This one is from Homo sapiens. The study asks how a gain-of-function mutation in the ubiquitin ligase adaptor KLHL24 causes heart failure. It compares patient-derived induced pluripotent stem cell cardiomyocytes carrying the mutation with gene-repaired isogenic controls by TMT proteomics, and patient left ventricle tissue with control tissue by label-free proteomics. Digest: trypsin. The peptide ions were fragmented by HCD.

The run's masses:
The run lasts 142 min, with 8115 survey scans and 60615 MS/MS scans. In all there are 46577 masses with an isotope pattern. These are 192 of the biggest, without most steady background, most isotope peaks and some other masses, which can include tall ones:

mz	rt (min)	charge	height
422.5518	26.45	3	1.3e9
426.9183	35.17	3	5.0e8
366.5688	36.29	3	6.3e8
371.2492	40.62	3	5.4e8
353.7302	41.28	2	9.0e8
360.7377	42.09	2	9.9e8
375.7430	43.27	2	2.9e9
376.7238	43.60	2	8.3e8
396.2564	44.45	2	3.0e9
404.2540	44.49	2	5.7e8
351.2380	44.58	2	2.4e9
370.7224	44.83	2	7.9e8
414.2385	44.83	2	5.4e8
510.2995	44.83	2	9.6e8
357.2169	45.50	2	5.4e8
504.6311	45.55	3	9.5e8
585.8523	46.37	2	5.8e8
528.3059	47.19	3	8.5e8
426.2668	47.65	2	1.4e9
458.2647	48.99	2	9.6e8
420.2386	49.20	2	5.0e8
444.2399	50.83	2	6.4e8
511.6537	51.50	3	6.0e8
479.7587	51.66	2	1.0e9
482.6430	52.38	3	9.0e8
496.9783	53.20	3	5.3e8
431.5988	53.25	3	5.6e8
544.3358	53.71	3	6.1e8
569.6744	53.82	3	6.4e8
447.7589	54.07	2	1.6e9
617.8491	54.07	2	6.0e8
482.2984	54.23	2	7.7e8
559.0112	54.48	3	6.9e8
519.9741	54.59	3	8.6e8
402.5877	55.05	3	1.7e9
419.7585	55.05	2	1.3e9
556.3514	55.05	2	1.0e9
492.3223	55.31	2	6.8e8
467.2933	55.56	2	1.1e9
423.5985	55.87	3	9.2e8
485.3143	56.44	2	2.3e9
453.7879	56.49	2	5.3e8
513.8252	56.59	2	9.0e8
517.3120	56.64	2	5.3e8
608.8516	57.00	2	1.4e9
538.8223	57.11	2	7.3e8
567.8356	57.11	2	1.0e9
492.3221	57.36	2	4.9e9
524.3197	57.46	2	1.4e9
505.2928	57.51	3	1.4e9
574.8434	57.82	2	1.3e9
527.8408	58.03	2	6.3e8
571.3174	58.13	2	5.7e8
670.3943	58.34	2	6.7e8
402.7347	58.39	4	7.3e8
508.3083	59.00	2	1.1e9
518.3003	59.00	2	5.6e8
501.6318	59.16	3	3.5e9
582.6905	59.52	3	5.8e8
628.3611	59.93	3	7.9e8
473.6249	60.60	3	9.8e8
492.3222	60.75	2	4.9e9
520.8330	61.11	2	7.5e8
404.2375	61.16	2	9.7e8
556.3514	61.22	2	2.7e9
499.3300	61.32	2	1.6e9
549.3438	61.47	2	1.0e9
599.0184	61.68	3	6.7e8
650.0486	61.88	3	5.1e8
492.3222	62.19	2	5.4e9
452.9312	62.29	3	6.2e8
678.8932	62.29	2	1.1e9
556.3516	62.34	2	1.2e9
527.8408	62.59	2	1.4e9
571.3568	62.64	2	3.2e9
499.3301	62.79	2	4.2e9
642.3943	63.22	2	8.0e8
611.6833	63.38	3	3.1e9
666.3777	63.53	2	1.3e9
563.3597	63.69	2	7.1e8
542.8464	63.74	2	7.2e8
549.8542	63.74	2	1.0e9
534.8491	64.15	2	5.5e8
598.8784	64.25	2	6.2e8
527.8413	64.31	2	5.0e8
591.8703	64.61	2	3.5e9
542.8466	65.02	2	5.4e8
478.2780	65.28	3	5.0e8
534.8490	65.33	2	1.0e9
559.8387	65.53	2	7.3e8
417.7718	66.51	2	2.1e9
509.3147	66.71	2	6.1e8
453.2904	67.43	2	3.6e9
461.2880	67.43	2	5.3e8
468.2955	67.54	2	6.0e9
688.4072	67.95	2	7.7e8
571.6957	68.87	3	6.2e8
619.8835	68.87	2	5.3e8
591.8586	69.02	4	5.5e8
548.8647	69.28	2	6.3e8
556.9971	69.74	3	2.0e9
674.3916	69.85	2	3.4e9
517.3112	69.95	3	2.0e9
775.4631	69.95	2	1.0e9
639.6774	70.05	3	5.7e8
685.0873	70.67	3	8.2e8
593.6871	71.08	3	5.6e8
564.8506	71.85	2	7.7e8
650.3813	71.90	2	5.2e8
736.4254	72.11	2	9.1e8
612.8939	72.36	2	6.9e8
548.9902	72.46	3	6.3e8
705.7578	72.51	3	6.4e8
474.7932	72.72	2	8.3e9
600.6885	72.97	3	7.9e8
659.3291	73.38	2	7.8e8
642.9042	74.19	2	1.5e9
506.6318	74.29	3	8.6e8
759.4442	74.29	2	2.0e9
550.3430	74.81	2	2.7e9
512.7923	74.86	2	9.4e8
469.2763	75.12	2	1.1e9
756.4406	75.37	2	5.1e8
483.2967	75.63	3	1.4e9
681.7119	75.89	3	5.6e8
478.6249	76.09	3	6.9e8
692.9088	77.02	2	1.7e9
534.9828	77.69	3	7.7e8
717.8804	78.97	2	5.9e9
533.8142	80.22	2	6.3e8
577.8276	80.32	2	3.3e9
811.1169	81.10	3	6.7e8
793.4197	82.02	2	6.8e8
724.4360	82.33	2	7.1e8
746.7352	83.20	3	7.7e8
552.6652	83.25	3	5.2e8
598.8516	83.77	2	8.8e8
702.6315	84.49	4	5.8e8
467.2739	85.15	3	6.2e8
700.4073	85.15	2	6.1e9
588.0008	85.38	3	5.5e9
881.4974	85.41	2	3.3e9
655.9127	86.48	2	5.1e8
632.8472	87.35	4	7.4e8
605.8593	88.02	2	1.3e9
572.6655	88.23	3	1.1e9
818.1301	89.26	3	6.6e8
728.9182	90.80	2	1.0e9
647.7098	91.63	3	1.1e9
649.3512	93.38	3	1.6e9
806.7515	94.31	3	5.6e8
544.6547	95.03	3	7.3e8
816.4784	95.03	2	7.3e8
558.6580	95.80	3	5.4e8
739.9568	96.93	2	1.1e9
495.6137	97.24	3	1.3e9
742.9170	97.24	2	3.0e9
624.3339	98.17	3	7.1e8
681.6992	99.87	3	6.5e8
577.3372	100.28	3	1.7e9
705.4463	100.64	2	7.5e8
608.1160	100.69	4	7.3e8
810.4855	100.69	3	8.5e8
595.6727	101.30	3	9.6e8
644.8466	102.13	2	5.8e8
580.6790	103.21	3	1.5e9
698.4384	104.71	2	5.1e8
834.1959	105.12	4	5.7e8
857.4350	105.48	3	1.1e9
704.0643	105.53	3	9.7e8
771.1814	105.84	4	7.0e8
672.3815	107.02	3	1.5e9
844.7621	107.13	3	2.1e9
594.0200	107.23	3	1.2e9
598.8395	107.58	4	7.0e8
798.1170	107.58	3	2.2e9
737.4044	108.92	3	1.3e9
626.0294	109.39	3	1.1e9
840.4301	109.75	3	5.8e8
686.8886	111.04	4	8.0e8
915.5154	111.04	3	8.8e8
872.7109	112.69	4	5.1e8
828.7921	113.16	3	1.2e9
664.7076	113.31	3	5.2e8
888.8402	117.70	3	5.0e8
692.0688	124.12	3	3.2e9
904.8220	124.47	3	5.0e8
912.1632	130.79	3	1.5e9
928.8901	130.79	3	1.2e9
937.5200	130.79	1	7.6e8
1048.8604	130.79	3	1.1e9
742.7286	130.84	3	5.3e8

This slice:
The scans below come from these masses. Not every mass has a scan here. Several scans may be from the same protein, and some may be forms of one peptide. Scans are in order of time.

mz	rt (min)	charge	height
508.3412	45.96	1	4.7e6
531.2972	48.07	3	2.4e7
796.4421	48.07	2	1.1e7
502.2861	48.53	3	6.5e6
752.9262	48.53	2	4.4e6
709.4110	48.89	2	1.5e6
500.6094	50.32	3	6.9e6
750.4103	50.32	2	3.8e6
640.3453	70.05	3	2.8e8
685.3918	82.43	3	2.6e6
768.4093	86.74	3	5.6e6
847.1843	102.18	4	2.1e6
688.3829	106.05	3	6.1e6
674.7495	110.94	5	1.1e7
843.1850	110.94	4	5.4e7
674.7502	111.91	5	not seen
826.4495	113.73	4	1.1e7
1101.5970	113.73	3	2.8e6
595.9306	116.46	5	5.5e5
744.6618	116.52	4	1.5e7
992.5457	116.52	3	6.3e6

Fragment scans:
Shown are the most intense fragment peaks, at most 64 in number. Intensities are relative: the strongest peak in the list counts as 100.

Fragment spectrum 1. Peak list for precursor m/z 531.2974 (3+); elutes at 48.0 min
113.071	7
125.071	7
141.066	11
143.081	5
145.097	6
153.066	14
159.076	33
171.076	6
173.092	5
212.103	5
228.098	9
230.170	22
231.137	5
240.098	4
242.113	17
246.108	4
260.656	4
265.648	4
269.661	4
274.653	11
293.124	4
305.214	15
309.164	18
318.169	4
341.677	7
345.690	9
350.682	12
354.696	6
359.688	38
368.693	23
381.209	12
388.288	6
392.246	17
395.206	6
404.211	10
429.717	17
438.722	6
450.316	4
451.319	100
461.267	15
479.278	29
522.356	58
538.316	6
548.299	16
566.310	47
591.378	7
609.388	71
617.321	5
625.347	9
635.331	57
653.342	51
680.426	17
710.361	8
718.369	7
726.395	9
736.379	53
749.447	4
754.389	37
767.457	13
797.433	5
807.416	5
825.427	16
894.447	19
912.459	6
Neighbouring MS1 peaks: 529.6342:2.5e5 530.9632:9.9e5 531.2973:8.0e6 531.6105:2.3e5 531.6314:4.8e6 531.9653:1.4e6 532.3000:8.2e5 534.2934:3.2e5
Peptide call: [TMTpro]-SSSSTASASAK[TMTpro]
Conf.: high
Fragment ions:
113.071	7	?
125.071	7	?
141.066	11	int. AS-H2O
143.081	5	?
145.097	6	int. TA-CO
153.066	14	?
159.076	33	int. AS
171.076	6	?
173.092	5	int. TA
212.103	5	?
228.098	9	int. SAS-H2O
230.170	22	?
231.137	5	?
240.098	4	?
242.113	17	?
246.108	4	int. SAS
260.656	4	?
265.648	4	?
269.661	4	?
274.653	11	?
293.124	4	?
305.214	15	cleaved tag
309.164	18	?
318.169	4	?
341.677	7	?
345.690	9	?
350.682	12	?
354.696	6	?
359.688	38	?
368.693	23	?
381.209	12	?
388.288	6	?
392.246	17	b1
395.206	6	?
404.211	10	?
429.717	17	?
438.722	6	?
450.316	4	?
451.319	100	y1
461.267	15	b2-H2O
479.278	29	b2
522.356	58	y2
538.316	6	a3
548.299	16	b3-H2O
566.310	47	b3
591.378	7	y3-H2O
609.388	71	y3
617.321	5	?
625.347	9	a4
635.331	57	b4-H2O
653.342	51	b4
680.426	17	y4
710.361	8	?
718.369	7	?
726.395	9	a5
736.379	53	b5-H2O
749.447	4	y5-H2O
754.389	37	b5
767.457	13	y5
797.433	5	a6
807.416	5	b6-H2O
825.427	16	b6
894.447	19	b7-H2O
912.459	6	b7

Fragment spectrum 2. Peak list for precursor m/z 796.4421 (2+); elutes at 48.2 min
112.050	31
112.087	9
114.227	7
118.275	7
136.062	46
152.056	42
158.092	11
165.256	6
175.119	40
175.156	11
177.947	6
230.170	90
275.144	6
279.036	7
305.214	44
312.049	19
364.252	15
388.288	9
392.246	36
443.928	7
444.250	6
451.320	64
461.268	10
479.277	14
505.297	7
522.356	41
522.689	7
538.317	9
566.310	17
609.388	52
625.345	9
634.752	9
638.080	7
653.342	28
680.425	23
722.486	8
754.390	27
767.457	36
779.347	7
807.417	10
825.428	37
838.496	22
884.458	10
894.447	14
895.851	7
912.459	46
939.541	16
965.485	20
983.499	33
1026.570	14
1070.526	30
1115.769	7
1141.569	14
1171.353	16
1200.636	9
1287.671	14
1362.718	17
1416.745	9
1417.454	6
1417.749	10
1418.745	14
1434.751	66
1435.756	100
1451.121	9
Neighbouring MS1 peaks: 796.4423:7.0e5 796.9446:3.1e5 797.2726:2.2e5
The same neutral mass as scan 1, in a different charge state and at about the same time. Recurring here: scan 1's b5, b6, b7, y1, y2, y3, y4 and y5.
Peptide call: [TMTpro]-SSSSTASASAK[TMTpro]
Conf.: high
Fragment ions:
112.050	31	?
112.087	9	?
114.227	7	?
118.275	7	?
136.062	46	?
152.056	42	?
158.092	11	?
165.256	6	?
175.119	40	?
175.156	11	?
177.947	6	?
230.170	90	?
275.144	6	?
279.036	7	?
305.214	44	cleaved tag
312.049	19	?
364.252	15	a1
388.288	9	?
392.246	36	b1
443.928	7	?
444.250	6	?
451.320	64	y1
461.268	10	b2-H2O
479.277	14	b2
505.297	7	?
522.356	41	y2
522.689	7	?
538.317	9	a3
566.310	17	b3
609.388	52	y3
625.345	9	a4
634.752	9	?
638.080	7	?
653.342	28	b4
680.425	23	y4
722.486	8	?
754.390	27	b5
767.457	36	y5
779.347	7	?
807.417	10	b6-H2O
825.428	37	b6
838.496	22	y6
884.458	10	a7
894.447	14	b7-H2O
895.851	7	?
912.459	46	b7
939.541	16	y7
965.485	20	b8-H2O
983.499	33	b8
1026.570	14	y8
1070.526	30	b9
1115.769	7	?
1141.569	14	b10
1171.353	16	?
1200.636	9	y10
1287.671	14	?
1362.718	17	?
1416.745	9	?
1417.454	6	?
1417.749	10	?
1418.745	14	?
1434.751	66	?
1435.756	100	?
1451.121	9	?

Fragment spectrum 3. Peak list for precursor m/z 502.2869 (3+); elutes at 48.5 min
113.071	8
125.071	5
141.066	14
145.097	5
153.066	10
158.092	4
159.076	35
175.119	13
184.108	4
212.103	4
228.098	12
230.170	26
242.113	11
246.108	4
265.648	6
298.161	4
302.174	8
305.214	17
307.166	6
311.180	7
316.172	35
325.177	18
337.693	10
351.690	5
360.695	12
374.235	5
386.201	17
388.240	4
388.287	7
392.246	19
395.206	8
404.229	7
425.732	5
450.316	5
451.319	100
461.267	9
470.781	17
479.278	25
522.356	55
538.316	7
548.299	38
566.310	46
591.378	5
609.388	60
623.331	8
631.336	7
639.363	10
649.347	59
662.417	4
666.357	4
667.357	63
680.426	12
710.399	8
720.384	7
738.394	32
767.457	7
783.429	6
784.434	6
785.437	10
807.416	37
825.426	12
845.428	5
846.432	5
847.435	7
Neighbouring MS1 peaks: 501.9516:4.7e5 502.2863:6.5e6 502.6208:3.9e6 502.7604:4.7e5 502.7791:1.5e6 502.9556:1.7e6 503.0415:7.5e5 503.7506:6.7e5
Relative to scan 2, the neutral mass is about 87.03 Da lighter. The peaks in common include scan 2's b1, b2, b3, y1, y2, y3, y4 and y5. Moved by the same mass: that scan's b5 to 667.357 (b4 here), b6 to 738.394 (b5 here), b7 to 825.426 (b6 here).
Peptide call: [TMTpro]-SSSTASASAK[TMTpro]
Conf.: high
Fragment ions:
113.071	8	?
125.071	5	?
141.066	14	int. AS-H2O
145.097	5	?
153.066	10	?
158.092	4	?
159.076	35	int. AS
175.119	13	?
184.108	4	?
212.103	4	?
228.098	12	int. SAS-H2O
230.170	26	?
242.113	11	?
246.108	4	int. SAS
265.648	6	?
298.161	4	?
302.174	8	?
305.214	17	cleaved tag
307.166	6	?
311.180	7	?
316.172	35	?
325.177	18	?
337.693	10	?
351.690	5	?
360.695	12	?
374.235	5	?
386.201	17	?
388.240	4	?
388.287	7	?
392.246	19	b1
395.206	8	?
404.229	7	?
425.732	5	?
450.316	5	?
451.319	100	y1
461.267	9	b2-H2O
470.781	17	?
479.278	25	b2
522.356	55	y2
538.316	7	a3
548.299	38	b3-H2O
566.310	46	b3
591.378	5	y3-H2O
609.388	60	y3
623.331	8	?
631.336	7	?
639.363	10	a4
649.347	59	b4-H2O
662.417	4	y4-H2O
666.357	4	?
667.357	63	b4
680.426	12	y4
710.399	8	a5
720.384	7	b5-H2O
738.394	32	b5
767.457	7	y5
783.429	6	?
784.434	6	?
785.437	10	?
807.416	37	b6-H2O
825.426	12	b6
845.428	5	?
846.432	5	?
847.435	7	?

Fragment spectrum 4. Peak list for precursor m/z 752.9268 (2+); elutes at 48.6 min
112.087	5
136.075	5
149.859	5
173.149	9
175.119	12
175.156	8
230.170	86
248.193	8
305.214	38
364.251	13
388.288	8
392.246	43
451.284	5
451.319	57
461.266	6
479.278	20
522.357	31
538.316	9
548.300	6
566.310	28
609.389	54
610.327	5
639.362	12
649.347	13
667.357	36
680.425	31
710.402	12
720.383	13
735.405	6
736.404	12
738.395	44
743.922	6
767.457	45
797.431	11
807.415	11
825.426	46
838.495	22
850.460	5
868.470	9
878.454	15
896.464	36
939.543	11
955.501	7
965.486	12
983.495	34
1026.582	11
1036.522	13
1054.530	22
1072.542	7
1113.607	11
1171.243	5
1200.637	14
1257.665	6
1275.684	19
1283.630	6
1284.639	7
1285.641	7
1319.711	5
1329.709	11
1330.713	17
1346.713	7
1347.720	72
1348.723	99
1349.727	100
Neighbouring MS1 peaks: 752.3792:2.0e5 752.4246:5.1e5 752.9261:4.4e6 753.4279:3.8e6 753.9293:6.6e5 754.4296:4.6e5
The same neutral mass as scan 3, at another charge and at about the same time. Recurring here: that scan's b4, b5, b6, y1, y2, y3, y4 and y5.
Peptide call: [TMTpro]-SSSTASASAK[TMTpro]
Conf.: high
Fragment ions:
112.087	5	?
136.075	5	?
149.859	5	?
173.149	9	?
175.119	12	?
175.156	8	?
230.170	86	?
248.193	8	?
305.214	38	cleaved tag
364.251	13	a1
388.288	8	?
392.246	43	b1
451.284	5	a2
451.319	57	y1
461.266	6	b2-H2O
479.278	20	b2
522.357	31	y2
538.316	9	a3
548.300	6	b3-H2O
566.310	28	b3
609.389	54	y3
610.327	5	?
639.362	12	a4
649.347	13	b4-H2O
667.357	36	b4
680.425	31	y4
710.402	12	a5
720.383	13	b5-H2O
735.405	6	?
736.404	12	?
738.395	44	b5
743.922	6	p-H2O++
767.457	45	y5
797.431	11	a6
807.415	11	b6-H2O
825.426	46	b6
838.495	22	y6
850.460	5	?
868.470	9	a7
878.454	15	b7-H2O
896.464	36	b7
939.543	11	y7
955.501	7	a8
965.486	12	b8-H2O
983.495	34	b8
1026.582	11	y8
1036.522	13	b9-H2O
1054.530	22	b9
1072.542	7	?
1113.607	11	y9
1171.243	5	?
1200.637	14	?
1257.665	6	?
1275.684	19	?
1283.630	6	?
1284.639	7	?
1285.641	7	?
1319.711	5	?
1329.709	11	?
1330.713	17	?
1346.713	7	?
1347.720	72	?
1348.723	99	?
1349.727	100	?

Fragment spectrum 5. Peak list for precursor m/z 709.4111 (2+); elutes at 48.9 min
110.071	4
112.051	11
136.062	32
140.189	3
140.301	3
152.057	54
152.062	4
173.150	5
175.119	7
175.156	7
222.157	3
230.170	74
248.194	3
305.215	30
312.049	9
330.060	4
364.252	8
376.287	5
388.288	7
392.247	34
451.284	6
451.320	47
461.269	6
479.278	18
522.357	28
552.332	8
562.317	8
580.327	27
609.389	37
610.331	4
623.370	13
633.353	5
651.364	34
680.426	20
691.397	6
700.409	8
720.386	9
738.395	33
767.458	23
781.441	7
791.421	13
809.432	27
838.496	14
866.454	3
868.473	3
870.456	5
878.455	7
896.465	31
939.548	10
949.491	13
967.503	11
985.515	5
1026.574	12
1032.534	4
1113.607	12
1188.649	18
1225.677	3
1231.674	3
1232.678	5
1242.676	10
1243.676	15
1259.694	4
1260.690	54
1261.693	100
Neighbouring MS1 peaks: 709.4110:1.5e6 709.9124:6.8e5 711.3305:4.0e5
Compared with scan 3, this peptide measures about 87.03 Da lighter. Shared peaks include that scan's b1, b2, y1, y2, y3, y4 and y5. Moved by the same mass: that scan's b4 to 580.327 (b3 here), b5 to 651.364 (b4 here), b6 to 738.395 (b5 here).
Peptide call: [TMTpro]-SSTASASAK[TMTpro]
Conf.: high
Fragment ions:
110.071	4	?
112.051	11	?
136.062	32	?
140.189	3	?
140.301	3	?
152.057	54	?
152.062	4	?
173.150	5	?
175.119	7	?
175.156	7	?
222.157	3	?
230.170	74	?
248.194	3	?
305.215	30	cleaved tag
312.049	9	?
330.060	4	?
364.252	8	a1
376.287	5	?
388.288	7	?
392.247	34	b1
451.284	6	a2
451.320	47	y1
461.269	6	b2-H2O
479.278	18	b2
522.357	28	y2
552.332	8	a3
562.317	8	b3-H2O
580.327	27	b3
609.389	37	y3
610.331	4	?
623.370	13	a4
633.353	5	b4-H2O
651.364	34	b4
680.426	20	y4
691.397	6	?
700.409	8	p-H2O++
720.386	9	b5-H2O
738.395	33	b5
767.458	23	y5
781.441	7	a6
791.421	13	b6-H2O
809.432	27	b6
838.496	14	y6
866.454	3	?
868.473	3	a7
870.456	5	?
878.455	7	b7-H2O
896.465	31	b7
939.548	10	y7
949.491	13	b8-H2O
967.503	11	b8
985.515	5	?
1026.574	12	y8
1032.534	4	?
1113.607	12	?
1188.649	18	?
1225.677	3	?
1231.674	3	?
1232.678	5	?
1242.676	10	?
1243.676	15	?
1259.694	4	?
1260.690	54	?
1261.693	100	?

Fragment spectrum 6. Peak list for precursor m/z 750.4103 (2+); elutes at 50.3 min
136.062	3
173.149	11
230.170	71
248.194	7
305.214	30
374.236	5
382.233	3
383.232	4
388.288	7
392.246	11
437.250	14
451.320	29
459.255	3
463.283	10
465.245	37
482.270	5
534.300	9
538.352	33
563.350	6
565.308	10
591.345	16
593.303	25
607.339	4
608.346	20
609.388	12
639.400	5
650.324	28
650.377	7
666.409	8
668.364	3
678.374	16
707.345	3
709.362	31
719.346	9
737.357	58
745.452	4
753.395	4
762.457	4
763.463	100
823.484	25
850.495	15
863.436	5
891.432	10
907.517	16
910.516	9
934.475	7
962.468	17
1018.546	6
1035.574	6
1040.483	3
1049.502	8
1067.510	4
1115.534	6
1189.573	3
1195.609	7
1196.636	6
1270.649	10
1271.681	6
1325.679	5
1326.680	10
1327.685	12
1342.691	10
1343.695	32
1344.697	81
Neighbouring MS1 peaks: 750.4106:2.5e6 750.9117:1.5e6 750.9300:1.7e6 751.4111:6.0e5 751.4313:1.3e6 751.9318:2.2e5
Peptide call: [TMTpro]-C[Carbamidomethyl]QGSPGASK[TMTpro]
Conf.: high
Fragment ions:
136.062	3	?
173.149	11	?
230.170	71	?
248.194	7	?
305.214	30	cleaved tag
374.236	5	?
382.233	3	y5++
383.232	4	?
388.288	7	?
392.246	11	?
437.250	14	a1
451.320	29	y1
459.255	3	?
463.283	10	?
465.245	37	b1
482.270	5	?
534.300	9	?
538.352	33	y2
563.350	6	?
565.308	10	a2
591.345	16	?
593.303	25	b2
607.339	4	?
608.346	20	?
609.388	12	y3
639.400	5	?
650.324	28	b3
650.377	7	?
666.409	8	y4
668.364	3	?
678.374	16	?
707.345	3	?
709.362	31	a4
719.346	9	b4-H2O
737.357	58	b4
745.452	4	y5-H2O
753.395	4	?
762.457	4	?
763.463	100	y5
823.484	25	?
850.495	15	y6
863.436	5	a6
891.432	10	b6
907.517	16	y7
910.516	9	?
934.475	7	a7
962.468	17	b7
1018.546	6	y8-NH3
1035.574	6	y8
1040.483	3	?
1049.502	8	b8
1067.510	4	?
1115.534	6	?
1189.573	3	?
1195.609	7	?
1196.636	6	?
1270.649	10	?
1271.681	6	?
1325.679	5	?
1326.680	10	?
1327.685	12	?
1342.691	10	?
1343.695	32	?
1344.697	81	?
Probably co-isolated: [TMTpro]-SAQSPSTSK[TMTpro] (2+), giving 463.283 b2, 591.345 b3, 639.400 y3, 678.374 b4, 823.484 y5, 910.516 y6

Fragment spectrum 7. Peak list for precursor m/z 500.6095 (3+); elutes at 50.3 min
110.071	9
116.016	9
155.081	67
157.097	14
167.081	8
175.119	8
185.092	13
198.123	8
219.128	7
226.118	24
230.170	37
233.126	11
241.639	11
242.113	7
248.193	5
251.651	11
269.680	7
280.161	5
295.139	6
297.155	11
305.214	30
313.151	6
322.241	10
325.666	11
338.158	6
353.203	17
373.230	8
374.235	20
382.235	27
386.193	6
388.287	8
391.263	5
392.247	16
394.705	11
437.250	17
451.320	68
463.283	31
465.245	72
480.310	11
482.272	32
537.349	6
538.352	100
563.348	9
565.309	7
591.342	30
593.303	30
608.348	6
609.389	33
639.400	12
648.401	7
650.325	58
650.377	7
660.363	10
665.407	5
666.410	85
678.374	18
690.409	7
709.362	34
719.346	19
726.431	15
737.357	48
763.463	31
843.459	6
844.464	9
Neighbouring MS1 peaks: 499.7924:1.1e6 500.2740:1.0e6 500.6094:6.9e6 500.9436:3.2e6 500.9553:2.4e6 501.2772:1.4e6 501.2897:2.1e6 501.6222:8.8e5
The same neutral mass as scan 6, at another charge and at about the same time. The peaks in common include that scan's b3, b4, y1, y2, y3, y4, y5 and y5++.
Peptide call: [TMTpro]-C[Carbamidomethyl]QGSPGASK[TMTpro]
Conf.: high
Fragment ions:
110.071	9	?
116.016	9	?
155.081	67	int. PG
157.097	14	int. SP-CO
167.081	8	int. SP-H2O
175.119	8	?
185.092	13	int. SP
198.123	8	?
219.128	7	?
226.118	24	int. PGA
230.170	37	?
233.126	11	?
241.639	11	?
242.113	7	int. GSP
248.193	5	?
251.651	11	?
269.680	7	y2++
280.161	5	?
295.139	6	?
297.155	11	?
305.214	30	cleaved tag
313.151	6	int. SPGA
322.241	10	?
325.666	11	?
338.158	6	?
353.203	17	?
373.230	8	y5-H2O++
374.235	20	?
382.235	27	y5++
386.193	6	?
388.287	8	?
391.263	5	?
392.247	16	?
394.705	11	?
437.250	17	a1
451.320	68	y1
463.283	31	?
465.245	72	b1
480.310	11	?
482.272	32	?
537.349	6	?
538.352	100	y2
563.348	9	?
565.309	7	a2
591.342	30	?
593.303	30	b2
608.348	6	?
609.389	33	y3
639.400	12	?
648.401	7	y4-H2O
650.325	58	b3
650.377	7	?
660.363	10	?
665.407	5	?
666.410	85	y4
678.374	18	?
690.409	7	?
709.362	34	a4
719.346	19	b4-H2O
726.431	15	?
737.357	48	b4
763.463	31	y5
843.459	6	?
844.464	9	?
Probably co-isolated: [TMTpro]-SAQSPSTSK[TMTpro] (3+), giving 463.283 b2, 591.342 b3, 639.400 y3, 678.374 b4, 726.431 y4

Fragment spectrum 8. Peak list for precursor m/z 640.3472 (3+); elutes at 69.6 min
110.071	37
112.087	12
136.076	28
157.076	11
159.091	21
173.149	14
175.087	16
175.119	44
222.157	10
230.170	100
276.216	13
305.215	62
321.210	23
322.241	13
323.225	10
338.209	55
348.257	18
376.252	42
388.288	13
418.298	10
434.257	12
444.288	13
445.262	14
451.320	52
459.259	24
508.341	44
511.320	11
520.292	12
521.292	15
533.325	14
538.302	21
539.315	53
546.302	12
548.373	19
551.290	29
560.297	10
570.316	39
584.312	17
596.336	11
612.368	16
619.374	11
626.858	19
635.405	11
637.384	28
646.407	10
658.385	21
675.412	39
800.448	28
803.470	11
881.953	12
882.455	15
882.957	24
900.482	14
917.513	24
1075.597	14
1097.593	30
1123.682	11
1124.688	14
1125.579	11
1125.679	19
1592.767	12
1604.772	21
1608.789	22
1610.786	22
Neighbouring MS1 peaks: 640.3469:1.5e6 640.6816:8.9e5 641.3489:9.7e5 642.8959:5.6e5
Peptide call: not identified

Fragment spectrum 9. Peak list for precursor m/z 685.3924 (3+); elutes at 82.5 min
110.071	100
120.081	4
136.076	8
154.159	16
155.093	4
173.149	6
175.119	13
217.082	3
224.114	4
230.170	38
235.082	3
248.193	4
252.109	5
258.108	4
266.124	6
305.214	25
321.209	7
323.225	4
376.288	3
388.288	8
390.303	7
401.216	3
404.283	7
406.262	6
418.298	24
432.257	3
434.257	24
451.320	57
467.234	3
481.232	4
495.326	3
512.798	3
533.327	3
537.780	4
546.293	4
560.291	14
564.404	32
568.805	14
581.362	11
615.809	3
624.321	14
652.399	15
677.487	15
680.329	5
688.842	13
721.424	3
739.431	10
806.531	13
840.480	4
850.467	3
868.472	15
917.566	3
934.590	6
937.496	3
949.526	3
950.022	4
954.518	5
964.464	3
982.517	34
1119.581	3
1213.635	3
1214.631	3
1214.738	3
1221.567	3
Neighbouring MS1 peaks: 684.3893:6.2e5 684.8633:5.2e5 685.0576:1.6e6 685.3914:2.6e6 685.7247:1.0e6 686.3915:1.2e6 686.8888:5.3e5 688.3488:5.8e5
Peptide call: [TMTpro]-LYASENHQEILK[TMTpro] as its M+1 isotope
Conf.: high
Fragment ions:
110.071	100	imm(H)
120.081	4	?
136.076	8	imm(Y)
154.159	16	?
155.093	4	?
173.149	6	?
175.119	13	?
217.082	3	int. SE
224.114	4	int. NH-CO
230.170	38	?
235.082	3	?
248.193	4	?
252.109	5	int. NH
258.108	4	int. QE
266.124	6	int. HQ
305.214	25	cleaved tag
321.209	7	?
323.225	4	?
376.288	3	?
388.288	8	?
390.303	7	a1
401.216	3	?
404.283	7	?
406.262	6	?
418.298	24	b1
432.257	3	?
434.257	24	?
451.320	57	y1
467.234	3	?
481.232	4	?
495.326	3	?
512.798	3	?
533.327	3	?
537.780	4	?
546.293	4	?
560.291	14	b7++
564.404	32	y2
568.805	14	?
581.362	11	b2
615.809	3	b8-NH3++
624.321	14	b8++
652.399	15	b3
677.487	15	y3
680.329	5	b9-NH3++
688.842	13	b9++
721.424	3	b4-H2O
739.431	10	b4
806.531	13	y4
840.480	4	a5
850.467	3	b5-H2O
868.472	15	b5
917.566	3	y5-NH3
934.590	6	y5
937.496	3	?
949.526	3	?
950.022	4	?
954.518	5	a6
964.464	3	?
982.517	34	b6
1119.581	3	b7
1213.635	3	?
1214.631	3	?
1214.738	3	?
1221.567	3	?

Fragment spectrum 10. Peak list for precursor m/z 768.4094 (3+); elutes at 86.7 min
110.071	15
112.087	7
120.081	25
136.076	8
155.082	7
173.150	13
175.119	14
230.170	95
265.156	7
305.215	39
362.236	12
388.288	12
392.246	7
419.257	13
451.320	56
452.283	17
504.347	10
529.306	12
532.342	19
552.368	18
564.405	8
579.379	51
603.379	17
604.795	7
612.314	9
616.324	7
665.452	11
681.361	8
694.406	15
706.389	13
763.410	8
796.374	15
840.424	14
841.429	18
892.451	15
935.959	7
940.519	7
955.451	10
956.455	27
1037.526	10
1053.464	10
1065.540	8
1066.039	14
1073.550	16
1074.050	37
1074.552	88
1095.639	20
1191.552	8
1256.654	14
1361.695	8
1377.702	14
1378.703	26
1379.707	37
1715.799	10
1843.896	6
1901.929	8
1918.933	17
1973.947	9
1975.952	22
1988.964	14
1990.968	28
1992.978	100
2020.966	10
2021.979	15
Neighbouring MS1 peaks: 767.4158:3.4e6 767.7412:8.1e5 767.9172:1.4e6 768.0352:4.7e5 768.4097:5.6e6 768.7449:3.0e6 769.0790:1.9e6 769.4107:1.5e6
Peptide call: [TMTpro]-GGIAC[Carbamidomethyl]EC[Carbamidomethyl]RPGFELTK[TMTpro]
Conf.: high
Fragment ions:
110.071	15	?
112.087	7	imm(R-NH3)
120.081	25	imm(F)
136.076	8	?
155.082	7	?
173.150	13	?
175.119	14	?
230.170	95	?
265.156	7	?
305.215	39	cleaved tag
362.236	12	b1
388.288	12	?
392.246	7	?
419.257	13	b2
451.320	56	y1
452.283	17	?
504.347	10	a3
529.306	12	?
532.342	19	b3
552.368	18	y2
564.405	8	?
579.379	51	?
603.379	17	b4
604.795	7	b8++
612.314	9	?
616.324	7	?
665.452	11	y3
681.361	8	?
694.406	15	?
706.389	13	y9++
763.410	8	b5
796.374	15	?
840.424	14	?
841.429	18	?
892.451	15	b6
935.959	7	?
940.519	7	?
955.451	10	?
956.455	27	?
1037.526	10	?
1053.464	10	?
1065.540	8	?
1066.039	14	?
1073.550	16	?
1074.050	37	?
1074.552	88	?
1095.639	20	y7
1191.552	8	b8-NH3
1256.654	14	?
1361.695	8	?
1377.702	14	?
1378.703	26	?
1379.707	37	?
1715.799	10	?
1843.896	6	?
1901.929	8	?
1918.933	17	?
1973.947	9	?
1975.952	22	?
1988.964	14	?
1990.968	28	?
1992.978	100	?
2020.966	10	?
2021.979	15	?

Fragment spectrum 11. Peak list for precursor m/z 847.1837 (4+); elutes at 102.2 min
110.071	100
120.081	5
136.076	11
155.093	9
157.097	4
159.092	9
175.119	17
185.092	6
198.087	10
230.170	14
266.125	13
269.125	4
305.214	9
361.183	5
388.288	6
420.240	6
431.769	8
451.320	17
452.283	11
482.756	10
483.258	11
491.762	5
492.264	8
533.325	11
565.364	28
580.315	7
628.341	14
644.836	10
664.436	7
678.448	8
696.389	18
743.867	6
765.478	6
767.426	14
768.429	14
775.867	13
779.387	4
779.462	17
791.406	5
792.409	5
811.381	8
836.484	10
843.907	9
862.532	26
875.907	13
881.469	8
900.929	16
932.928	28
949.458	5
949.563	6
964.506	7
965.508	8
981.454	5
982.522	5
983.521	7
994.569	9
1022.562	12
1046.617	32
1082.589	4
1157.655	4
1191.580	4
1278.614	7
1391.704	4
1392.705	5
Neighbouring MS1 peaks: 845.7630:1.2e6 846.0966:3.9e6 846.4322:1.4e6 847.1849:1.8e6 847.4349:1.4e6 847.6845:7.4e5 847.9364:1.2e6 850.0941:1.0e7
Peptide call: [TMTpro]-FIVDGWHEM[Oxidation]DAENPLHQPSPSLNK[TMTpro]
Conf.: high
Fragment ions:
110.071	100	imm(H)
120.081	5	imm(F)
136.076	11	?
155.093	9	?
157.097	4	int. PS-CO
159.092	9	imm(W)
175.119	17	?
185.092	6	int. PS
198.087	10	?
230.170	14	?
266.125	13	int. HQ
269.125	4	?
305.214	9	cleaved tag
361.183	5	?
388.288	6	?
420.240	6	?
431.769	8	y5++
451.320	17	y1
452.283	11	b1
482.756	10	?
483.258	11	?
491.762	5	?
492.264	8	?
533.325	11	?
565.364	28	b2
580.315	7	b7++
628.341	14	?
644.836	10	b8++
664.436	7	b3
678.448	8	y3
696.389	18	?
743.867	6	?
765.478	6	y4
767.426	14	?
768.429	14	?
775.867	13	b10++
779.387	4	?
779.462	17	b4
791.406	5	?
792.409	5	?
811.381	8	b11++
836.484	10	b5
843.907	9	?
862.532	26	y5
875.907	13	b12++
881.469	8	?
900.929	16	?
932.928	28	b13++
949.458	5	?
949.563	6	y6
964.506	7	?
965.508	8	?
981.454	5	b14++
982.522	5	?
983.521	7	?
994.569	9	a6
1022.562	12	b6
1046.617	32	y7
1082.589	4	?
1157.655	4	y8-NH3
1191.580	4	?
1278.614	7	?
1391.704	4	?
1392.705	5	?
Probably co-isolated: [TMTpro]-DLYANTVLSGGTTM[Oxidation]YPGIADR (3+), giving 175.119 y1, 361.183 y3, 533.325 b2, 628.341 y6, 696.389 b3, 767.426 b4, 791.406 y7, 881.469 b5, 982.522 b6

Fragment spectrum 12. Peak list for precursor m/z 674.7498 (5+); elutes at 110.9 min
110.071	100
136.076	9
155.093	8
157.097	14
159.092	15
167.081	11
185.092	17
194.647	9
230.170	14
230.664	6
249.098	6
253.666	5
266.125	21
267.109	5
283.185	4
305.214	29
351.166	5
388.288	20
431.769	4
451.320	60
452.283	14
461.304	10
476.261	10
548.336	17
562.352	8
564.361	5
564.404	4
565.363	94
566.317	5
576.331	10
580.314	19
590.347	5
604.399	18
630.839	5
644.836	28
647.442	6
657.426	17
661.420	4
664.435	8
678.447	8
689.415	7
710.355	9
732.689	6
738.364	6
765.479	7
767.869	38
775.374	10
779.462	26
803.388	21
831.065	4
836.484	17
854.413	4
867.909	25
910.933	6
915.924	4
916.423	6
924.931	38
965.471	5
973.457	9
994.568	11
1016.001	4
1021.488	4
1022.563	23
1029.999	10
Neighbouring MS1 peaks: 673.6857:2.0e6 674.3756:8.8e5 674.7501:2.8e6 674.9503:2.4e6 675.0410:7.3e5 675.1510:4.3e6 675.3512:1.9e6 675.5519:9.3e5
Against scan 11, the neutral mass is about 15.99 Da lighter. The peaks in common include that scan's b5, b6, b7++, b8++, y1, y3, y4 and y5++. Shifted by that mass, divided by the ion's charge: scan 11's b10++ to 767.869, b11++ to 803.388, b12++ to 867.909, b13++ to 924.931, b14++ to 973.457.
Peptide call: [TMTpro]-FIVDGWHEMDAENPLHQPSPSLNK[TMTpro]
Conf.: high
Fragment ions:
110.071	100	imm(H)
136.076	9	?
155.093	8	?
157.097	14	int. PS-CO
159.092	15	imm(W)
167.081	11	int. PS-H2O
185.092	17	int. PS
194.647	9	?
230.170	14	?
230.664	6	?
249.098	6	int. HE-H2O
253.666	5	?
266.125	21	int. HQ
267.109	5	int. HE
283.185	4	y2++
305.214	29	cleaved tag
351.166	5	?
388.288	20	?
431.769	4	y5++
451.320	60	y1
452.283	14	b1
461.304	10	?
476.261	10	int. PLHQ
548.336	17	y2-NH3
562.352	8	?
564.361	5	?
564.404	4	?
565.363	94	b2
566.317	5	?
576.331	10	?
580.314	19	b7++
590.347	5	?
604.399	18	?
630.839	5	?
644.836	28	b8++
647.442	6	?
657.426	17	?
661.420	4	y3-NH3
664.435	8	b3
678.447	8	y3
689.415	7	?
710.355	9	b9++
732.689	6	b16+++
738.364	6	?
765.479	7	y4
767.869	38	b10++
775.374	10	b17+++
779.462	26	b4
803.388	21	b11++
831.065	4	?
836.484	17	b5
854.413	4	?
867.909	25	b12++
910.933	6	?
915.924	4	b13-H2O++
916.423	6	b13-NH3++
924.931	38	b13++
965.471	5	?
973.457	9	b14++
994.568	11	a6
1016.001	4	?
1021.488	4	b15-NH3++
1022.563	23	b6
1029.999	10	b15++

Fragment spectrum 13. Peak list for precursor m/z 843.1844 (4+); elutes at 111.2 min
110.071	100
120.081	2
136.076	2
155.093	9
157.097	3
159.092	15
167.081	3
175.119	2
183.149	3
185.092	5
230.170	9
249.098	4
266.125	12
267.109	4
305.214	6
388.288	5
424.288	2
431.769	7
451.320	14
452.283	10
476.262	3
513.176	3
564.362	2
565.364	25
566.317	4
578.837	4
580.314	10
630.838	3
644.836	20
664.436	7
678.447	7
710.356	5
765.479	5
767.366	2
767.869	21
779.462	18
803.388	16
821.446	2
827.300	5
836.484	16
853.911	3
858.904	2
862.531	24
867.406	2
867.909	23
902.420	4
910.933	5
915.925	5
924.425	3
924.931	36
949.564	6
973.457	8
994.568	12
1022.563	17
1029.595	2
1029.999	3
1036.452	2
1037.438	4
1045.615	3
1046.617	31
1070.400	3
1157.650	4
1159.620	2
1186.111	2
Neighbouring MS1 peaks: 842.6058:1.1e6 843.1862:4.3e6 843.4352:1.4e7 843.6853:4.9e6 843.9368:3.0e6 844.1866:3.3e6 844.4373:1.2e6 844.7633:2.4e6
The same neutral mass as scan 12, at another charge and at about the same time. The peaks in common include that scan's b12++, b13++, b14++, b15++, y1, y3, y4 and y5++.
Peptide call: [TMTpro]-FIVDGWHEMDAENPLHQPSPSLNK[TMTpro]
Conf.: high
Fragment ions:
110.071	100	imm(H)
120.081	2	imm(F)
136.076	2	?
155.093	9	?
157.097	3	int. PS-CO
159.092	15	imm(W)
167.081	3	int. PS-H2O
175.119	2	?
183.149	3	?
185.092	5	int. PS
230.170	9	?
249.098	4	int. HE-H2O
266.125	12	int. HQ
267.109	4	int. HE
305.214	6	cleaved tag
388.288	5	?
424.288	2	a1
431.769	7	y5++
451.320	14	y1
452.283	10	b1
476.262	3	int. PLHQ
513.176	3	int. HEMD
564.362	2	?
565.364	25	b2
566.317	4	?
578.837	4	y8-H2O++
580.314	10	b7++
630.838	3	?
644.836	20	b8++
664.436	7	b3
678.447	7	y3
710.356	5	b9++
765.479	5	y4
767.366	2	?
767.869	21	b10++
779.462	18	b4
803.388	16	b11++
821.446	2	?
827.300	5	?
836.484	16	b5
853.911	3	?
858.904	2	b12-H2O++
862.531	24	y5
867.406	2	?
867.909	23	b12++
902.420	4	?
910.933	5	?
915.925	5	b13-H2O++
924.425	3	?
924.931	36	b13++
949.564	6	y6
973.457	8	b14++
994.568	12	a6
1022.563	17	b6
1029.595	2	y7-NH3
1029.999	3	b15++
1036.452	2	?
1037.438	4	?
1045.615	3	?
1046.617	31	y7
1070.400	3	?
1157.650	4	y8-NH3
1159.620	2	b7
1186.111	2	?

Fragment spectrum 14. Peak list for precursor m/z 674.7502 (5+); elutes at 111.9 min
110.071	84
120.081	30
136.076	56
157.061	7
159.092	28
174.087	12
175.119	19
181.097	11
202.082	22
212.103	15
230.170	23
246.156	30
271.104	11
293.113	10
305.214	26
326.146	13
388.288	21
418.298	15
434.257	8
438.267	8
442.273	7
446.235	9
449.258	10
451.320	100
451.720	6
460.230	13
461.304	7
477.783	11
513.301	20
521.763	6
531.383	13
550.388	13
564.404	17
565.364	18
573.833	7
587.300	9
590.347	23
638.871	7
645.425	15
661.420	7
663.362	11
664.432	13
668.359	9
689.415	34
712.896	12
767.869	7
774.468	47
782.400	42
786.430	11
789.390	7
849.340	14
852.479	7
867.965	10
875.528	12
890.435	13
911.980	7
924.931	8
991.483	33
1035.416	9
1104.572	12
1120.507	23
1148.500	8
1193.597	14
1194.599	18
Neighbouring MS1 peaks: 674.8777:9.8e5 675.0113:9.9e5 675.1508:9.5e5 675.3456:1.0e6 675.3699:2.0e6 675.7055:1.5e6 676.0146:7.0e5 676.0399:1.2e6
The same precursor as scan 12. Recurring here: that scan's b2, b3, b10++, b13++ and y1.
Peptide call: [TMTpro]-FIVDGWHEMDAENPLHQPSPSLNK[TMTpro]
Conf.: low
Fragment ions:
110.071	84	imm(H)
120.081	30	imm(F)
136.076	56	?
157.061	7	?
159.092	28	imm(W)
174.087	12	?
175.119	19	?
181.097	11	?
202.082	22	?
212.103	15	?
230.170	23	?
246.156	30	?
271.104	11	?
293.113	10	?
305.214	26	cleaved tag
326.146	13	?
388.288	21	?
418.298	15	?
434.257	8	?
438.267	8	?
442.273	7	?
446.235	9	?
449.258	10	?
451.320	100	y1
451.720	6	?
460.230	13	?
461.304	7	?
477.783	11	?
513.301	20	?
521.763	6	?
531.383	13	?
550.388	13	?
564.404	17	?
565.364	18	b2
573.833	7	?
587.300	9	?
590.347	23	?
638.871	7	?
645.425	15	?
661.420	7	y3-NH3
663.362	11	?
664.432	13	b3
668.359	9	?
689.415	34	?
712.896	12	?
767.869	7	b10++
774.468	47	?
782.400	42	?
786.430	11	?
789.390	7	?
849.340	14	?
852.479	7	?
867.965	10	?
875.528	12	?
890.435	13	?
911.980	7	?
924.931	8	b13++
991.483	33	?
1035.416	9	?
1104.572	12	?
1120.507	23	?
1148.500	8	?
1193.597	14	?
1194.599	18	?

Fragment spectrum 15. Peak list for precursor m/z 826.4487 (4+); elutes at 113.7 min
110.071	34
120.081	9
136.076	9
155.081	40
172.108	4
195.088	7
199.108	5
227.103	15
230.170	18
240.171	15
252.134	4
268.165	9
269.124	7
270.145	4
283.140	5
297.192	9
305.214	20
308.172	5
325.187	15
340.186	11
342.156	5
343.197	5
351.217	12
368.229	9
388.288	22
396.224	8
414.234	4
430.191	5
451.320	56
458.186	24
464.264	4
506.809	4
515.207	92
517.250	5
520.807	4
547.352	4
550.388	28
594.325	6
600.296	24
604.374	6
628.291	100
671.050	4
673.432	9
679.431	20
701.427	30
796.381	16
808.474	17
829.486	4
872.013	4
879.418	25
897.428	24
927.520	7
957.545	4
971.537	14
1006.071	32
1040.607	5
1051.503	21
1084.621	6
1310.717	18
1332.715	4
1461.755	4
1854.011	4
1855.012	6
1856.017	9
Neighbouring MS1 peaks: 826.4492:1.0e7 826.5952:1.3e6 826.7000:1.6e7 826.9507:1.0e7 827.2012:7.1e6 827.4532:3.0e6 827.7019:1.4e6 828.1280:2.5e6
Peptide call: [Acetyl]-MFHGIPATPGIGAPGNK[TMTpro]PELYEEVK[TMTpro]
Conf.: high
Fragment ions:
110.071	34	imm(H)
120.081	9	imm(F)
136.076	9	imm(Y)
155.081	40	int. PG
172.108	4	?
195.088	7	int. HG
199.108	5	int. TP
227.103	15	int. PE
230.170	18	?
240.171	15	?
252.134	4	int. PAT-H2O
268.165	9	int. GIP
269.124	7	int. PGN
270.145	4	int. PAT
283.140	5	int. GAPG
297.192	9	?
305.214	20	cleaved tag
308.172	5	int. HGI
325.187	15	int. PGIG
340.186	11	int. PEL
342.156	5	int. FHG
343.197	5	?
351.217	12	?
368.229	9	?
388.288	22	?
396.224	8	y4-NH3++
414.234	4	?
430.191	5	a3
451.320	56	y1
458.186	24	b3
464.264	4	?
506.809	4	?
515.207	92	b4
517.250	5	b10-H2O++
520.807	4	?
547.352	4	int. NK[TMTpro]
550.388	28	y2
594.325	6	?
600.296	24	a5
604.374	6	int. GNK[TMTpro]
628.291	100	b5
671.050	4	y12+++
673.432	9	?
679.431	20	y3
701.427	30	int. PGNK[TMTpro]
796.381	16	b7
808.474	17	y4
829.486	4	?
872.013	4	y9++
879.418	25	b8-H2O
897.428	24	b8
927.520	7	int. PGNK[TMTpro]PE
957.545	4	y11++
971.537	14	y5
1006.071	32	y12++
1040.607	5	?
1051.503	21	b10
1084.621	6	y6
1310.717	18	y8
1332.715	4	?
1461.755	4	?
1854.011	4	?
1855.012	6	?
1856.017	9	?

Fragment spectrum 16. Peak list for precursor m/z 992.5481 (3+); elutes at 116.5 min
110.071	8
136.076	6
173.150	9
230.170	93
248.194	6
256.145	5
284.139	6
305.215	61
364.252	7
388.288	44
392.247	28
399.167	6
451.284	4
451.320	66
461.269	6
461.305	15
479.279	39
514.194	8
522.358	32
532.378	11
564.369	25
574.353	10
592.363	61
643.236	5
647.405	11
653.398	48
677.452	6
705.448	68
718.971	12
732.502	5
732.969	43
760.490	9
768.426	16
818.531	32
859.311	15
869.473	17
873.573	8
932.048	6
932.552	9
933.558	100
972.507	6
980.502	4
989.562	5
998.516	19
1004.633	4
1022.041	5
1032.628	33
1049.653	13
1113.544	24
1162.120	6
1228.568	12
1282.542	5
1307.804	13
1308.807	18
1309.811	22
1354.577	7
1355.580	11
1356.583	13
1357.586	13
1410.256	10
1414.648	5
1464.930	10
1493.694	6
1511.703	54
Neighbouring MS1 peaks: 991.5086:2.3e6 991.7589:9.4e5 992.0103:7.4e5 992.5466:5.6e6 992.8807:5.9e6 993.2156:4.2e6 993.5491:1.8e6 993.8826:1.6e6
Peptide call: [TMTpro]-SSILLDVK[TMTpro]PWDDETDMAK[TMTpro]
Conf.: high
Fragment ions:
110.071	8	?
136.076	6	?
173.150	9	?
230.170	93	?
248.194	6	?
256.145	5	int. PW-CO
284.139	6	int. PW
305.215	61	cleaved tag
364.252	7	a1
388.288	44	?
392.247	28	b1
399.167	6	int. PWD
451.284	4	a2
451.320	66	y1
461.269	6	b2-H2O
461.305	15	?
479.279	39	b2
514.194	8	int. PWDD
522.358	32	y2
532.378	11	int. VK[TMTpro]
564.369	25	a3
574.353	10	b3-H2O
592.363	61	b3
643.236	5	int. PWDDE
647.405	11	int. DVK[TMTpro]
653.398	48	y3
677.452	6	a4
705.448	68	b4
718.971	12	?
732.502	5	?
732.969	43	b8++
760.490	9	int. LDVK[TMTpro]
768.426	16	y4
818.531	32	b5
859.311	15	?
869.473	17	y5
873.573	8	?
932.048	6	b11++
932.552	9	b11++ M+1
933.558	100	b6
972.507	6	y11++
980.502	4	y6-H2O
989.562	5	b12++
998.516	19	y6
1004.633	4	a7
1022.041	5	y12++
1032.628	33	b7
1049.653	13	?
1113.544	24	y7
1162.120	6	b15++
1228.568	12	y8
1282.542	5	?
1307.804	13	?
1308.807	18	?
1309.811	22	?
1354.577	7	?
1355.580	11	?
1356.583	13	?
1357.586	13	?
1410.256	10	?
1414.648	5	y9
1464.930	10	b8
1493.694	6	y10-H2O
1511.703	54	y10

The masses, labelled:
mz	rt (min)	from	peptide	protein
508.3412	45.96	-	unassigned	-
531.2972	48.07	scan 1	[TMTpro]-SSSSTASASAK[TMTpro]	HADH
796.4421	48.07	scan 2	[TMTpro]-SSSSTASASAK[TMTpro]	HADH
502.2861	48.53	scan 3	[TMTpro]-SSSTASASAK[TMTpro]	HADH
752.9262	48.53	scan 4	[TMTpro]-SSSTASASAK[TMTpro]	HADH
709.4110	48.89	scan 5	[TMTpro]-SSTASASAK[TMTpro]	HADH
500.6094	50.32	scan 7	[TMTpro]-C[Carbamidomethyl]QGSPGASK[TMTpro]	SCUBE3
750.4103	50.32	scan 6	[TMTpro]-C[Carbamidomethyl]QGSPGASK[TMTpro]	SCUBE3
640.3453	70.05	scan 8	unassigned	-
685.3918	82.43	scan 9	[TMTpro]-LYASENHQEILK[TMTpro] as its M+1 isotope	SCUBE3 (or a close relative)
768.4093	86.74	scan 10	[TMTpro]-GGIAC[Carbamidomethyl]EC[Carbamidomethyl]RPGFELTK[TMTpro]	SCUBE3
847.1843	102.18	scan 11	[TMTpro]-FIVDGWHEM[Oxidation]DAENPLHQPSPSLNK[TMTpro]	HADH
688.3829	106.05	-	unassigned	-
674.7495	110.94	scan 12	[TMTpro]-FIVDGWHEMDAENPLHQPSPSLNK[TMTpro]	HADH
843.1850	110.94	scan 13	[TMTpro]-FIVDGWHEMDAENPLHQPSPSLNK[TMTpro]	HADH
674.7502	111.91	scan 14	[TMTpro]-FIVDGWHEMDAENPLHQPSPSLNK[TMTpro] (uncertain)	HADH, if the peptide is right
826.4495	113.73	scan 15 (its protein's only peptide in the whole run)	[Acetyl]-MFHGIPATPGIGAPGNK[TMTpro]PELYEEVK[TMTpro]	VPS28 (rests on one peptide)
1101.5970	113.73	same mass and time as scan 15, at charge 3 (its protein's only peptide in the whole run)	[Acetyl]-MFHGIPATPGIGAPGNK[TMTpro]PELYEEVK[TMTpro]	VPS28 (rests on one peptide)
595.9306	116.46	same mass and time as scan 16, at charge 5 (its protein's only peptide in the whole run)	[TMTpro]-SSILLDVK[TMTpro]PWDDETDMAK[TMTpro]	EEF1B2 (rests on one peptide)
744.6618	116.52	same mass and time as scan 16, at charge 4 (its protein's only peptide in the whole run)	[TMTpro]-SSILLDVK[TMTpro]PWDDETDMAK[TMTpro]	EEF1B2 (rests on one peptide)
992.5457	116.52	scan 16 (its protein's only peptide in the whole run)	[TMTpro]-SSILLDVK[TMTpro]PWDDETDMAK[TMTpro]	EEF1B2 (rests on one peptide)

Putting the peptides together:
- Scans 1, 2, 3, 4, 5, 11, 12 and 13: 4 peptides of Hydroxyacyl-coenzyme A dehydrogenase, mitochondrial (HADH, Q16836). These scans cover residues 13-23 and 272-295 of its 314 residues. Scan 14 may belong here too.
- Scans 6, 7, 9 and 10: 3 peptides of Signal peptide, CUB and EGF-like domain-containing protein 3 (SCUBE3, Q8IX30). These scans cover residues 178-192, 403-411 and 933-944 of its 993 residues. 1 of the peptides could also come from a close relative.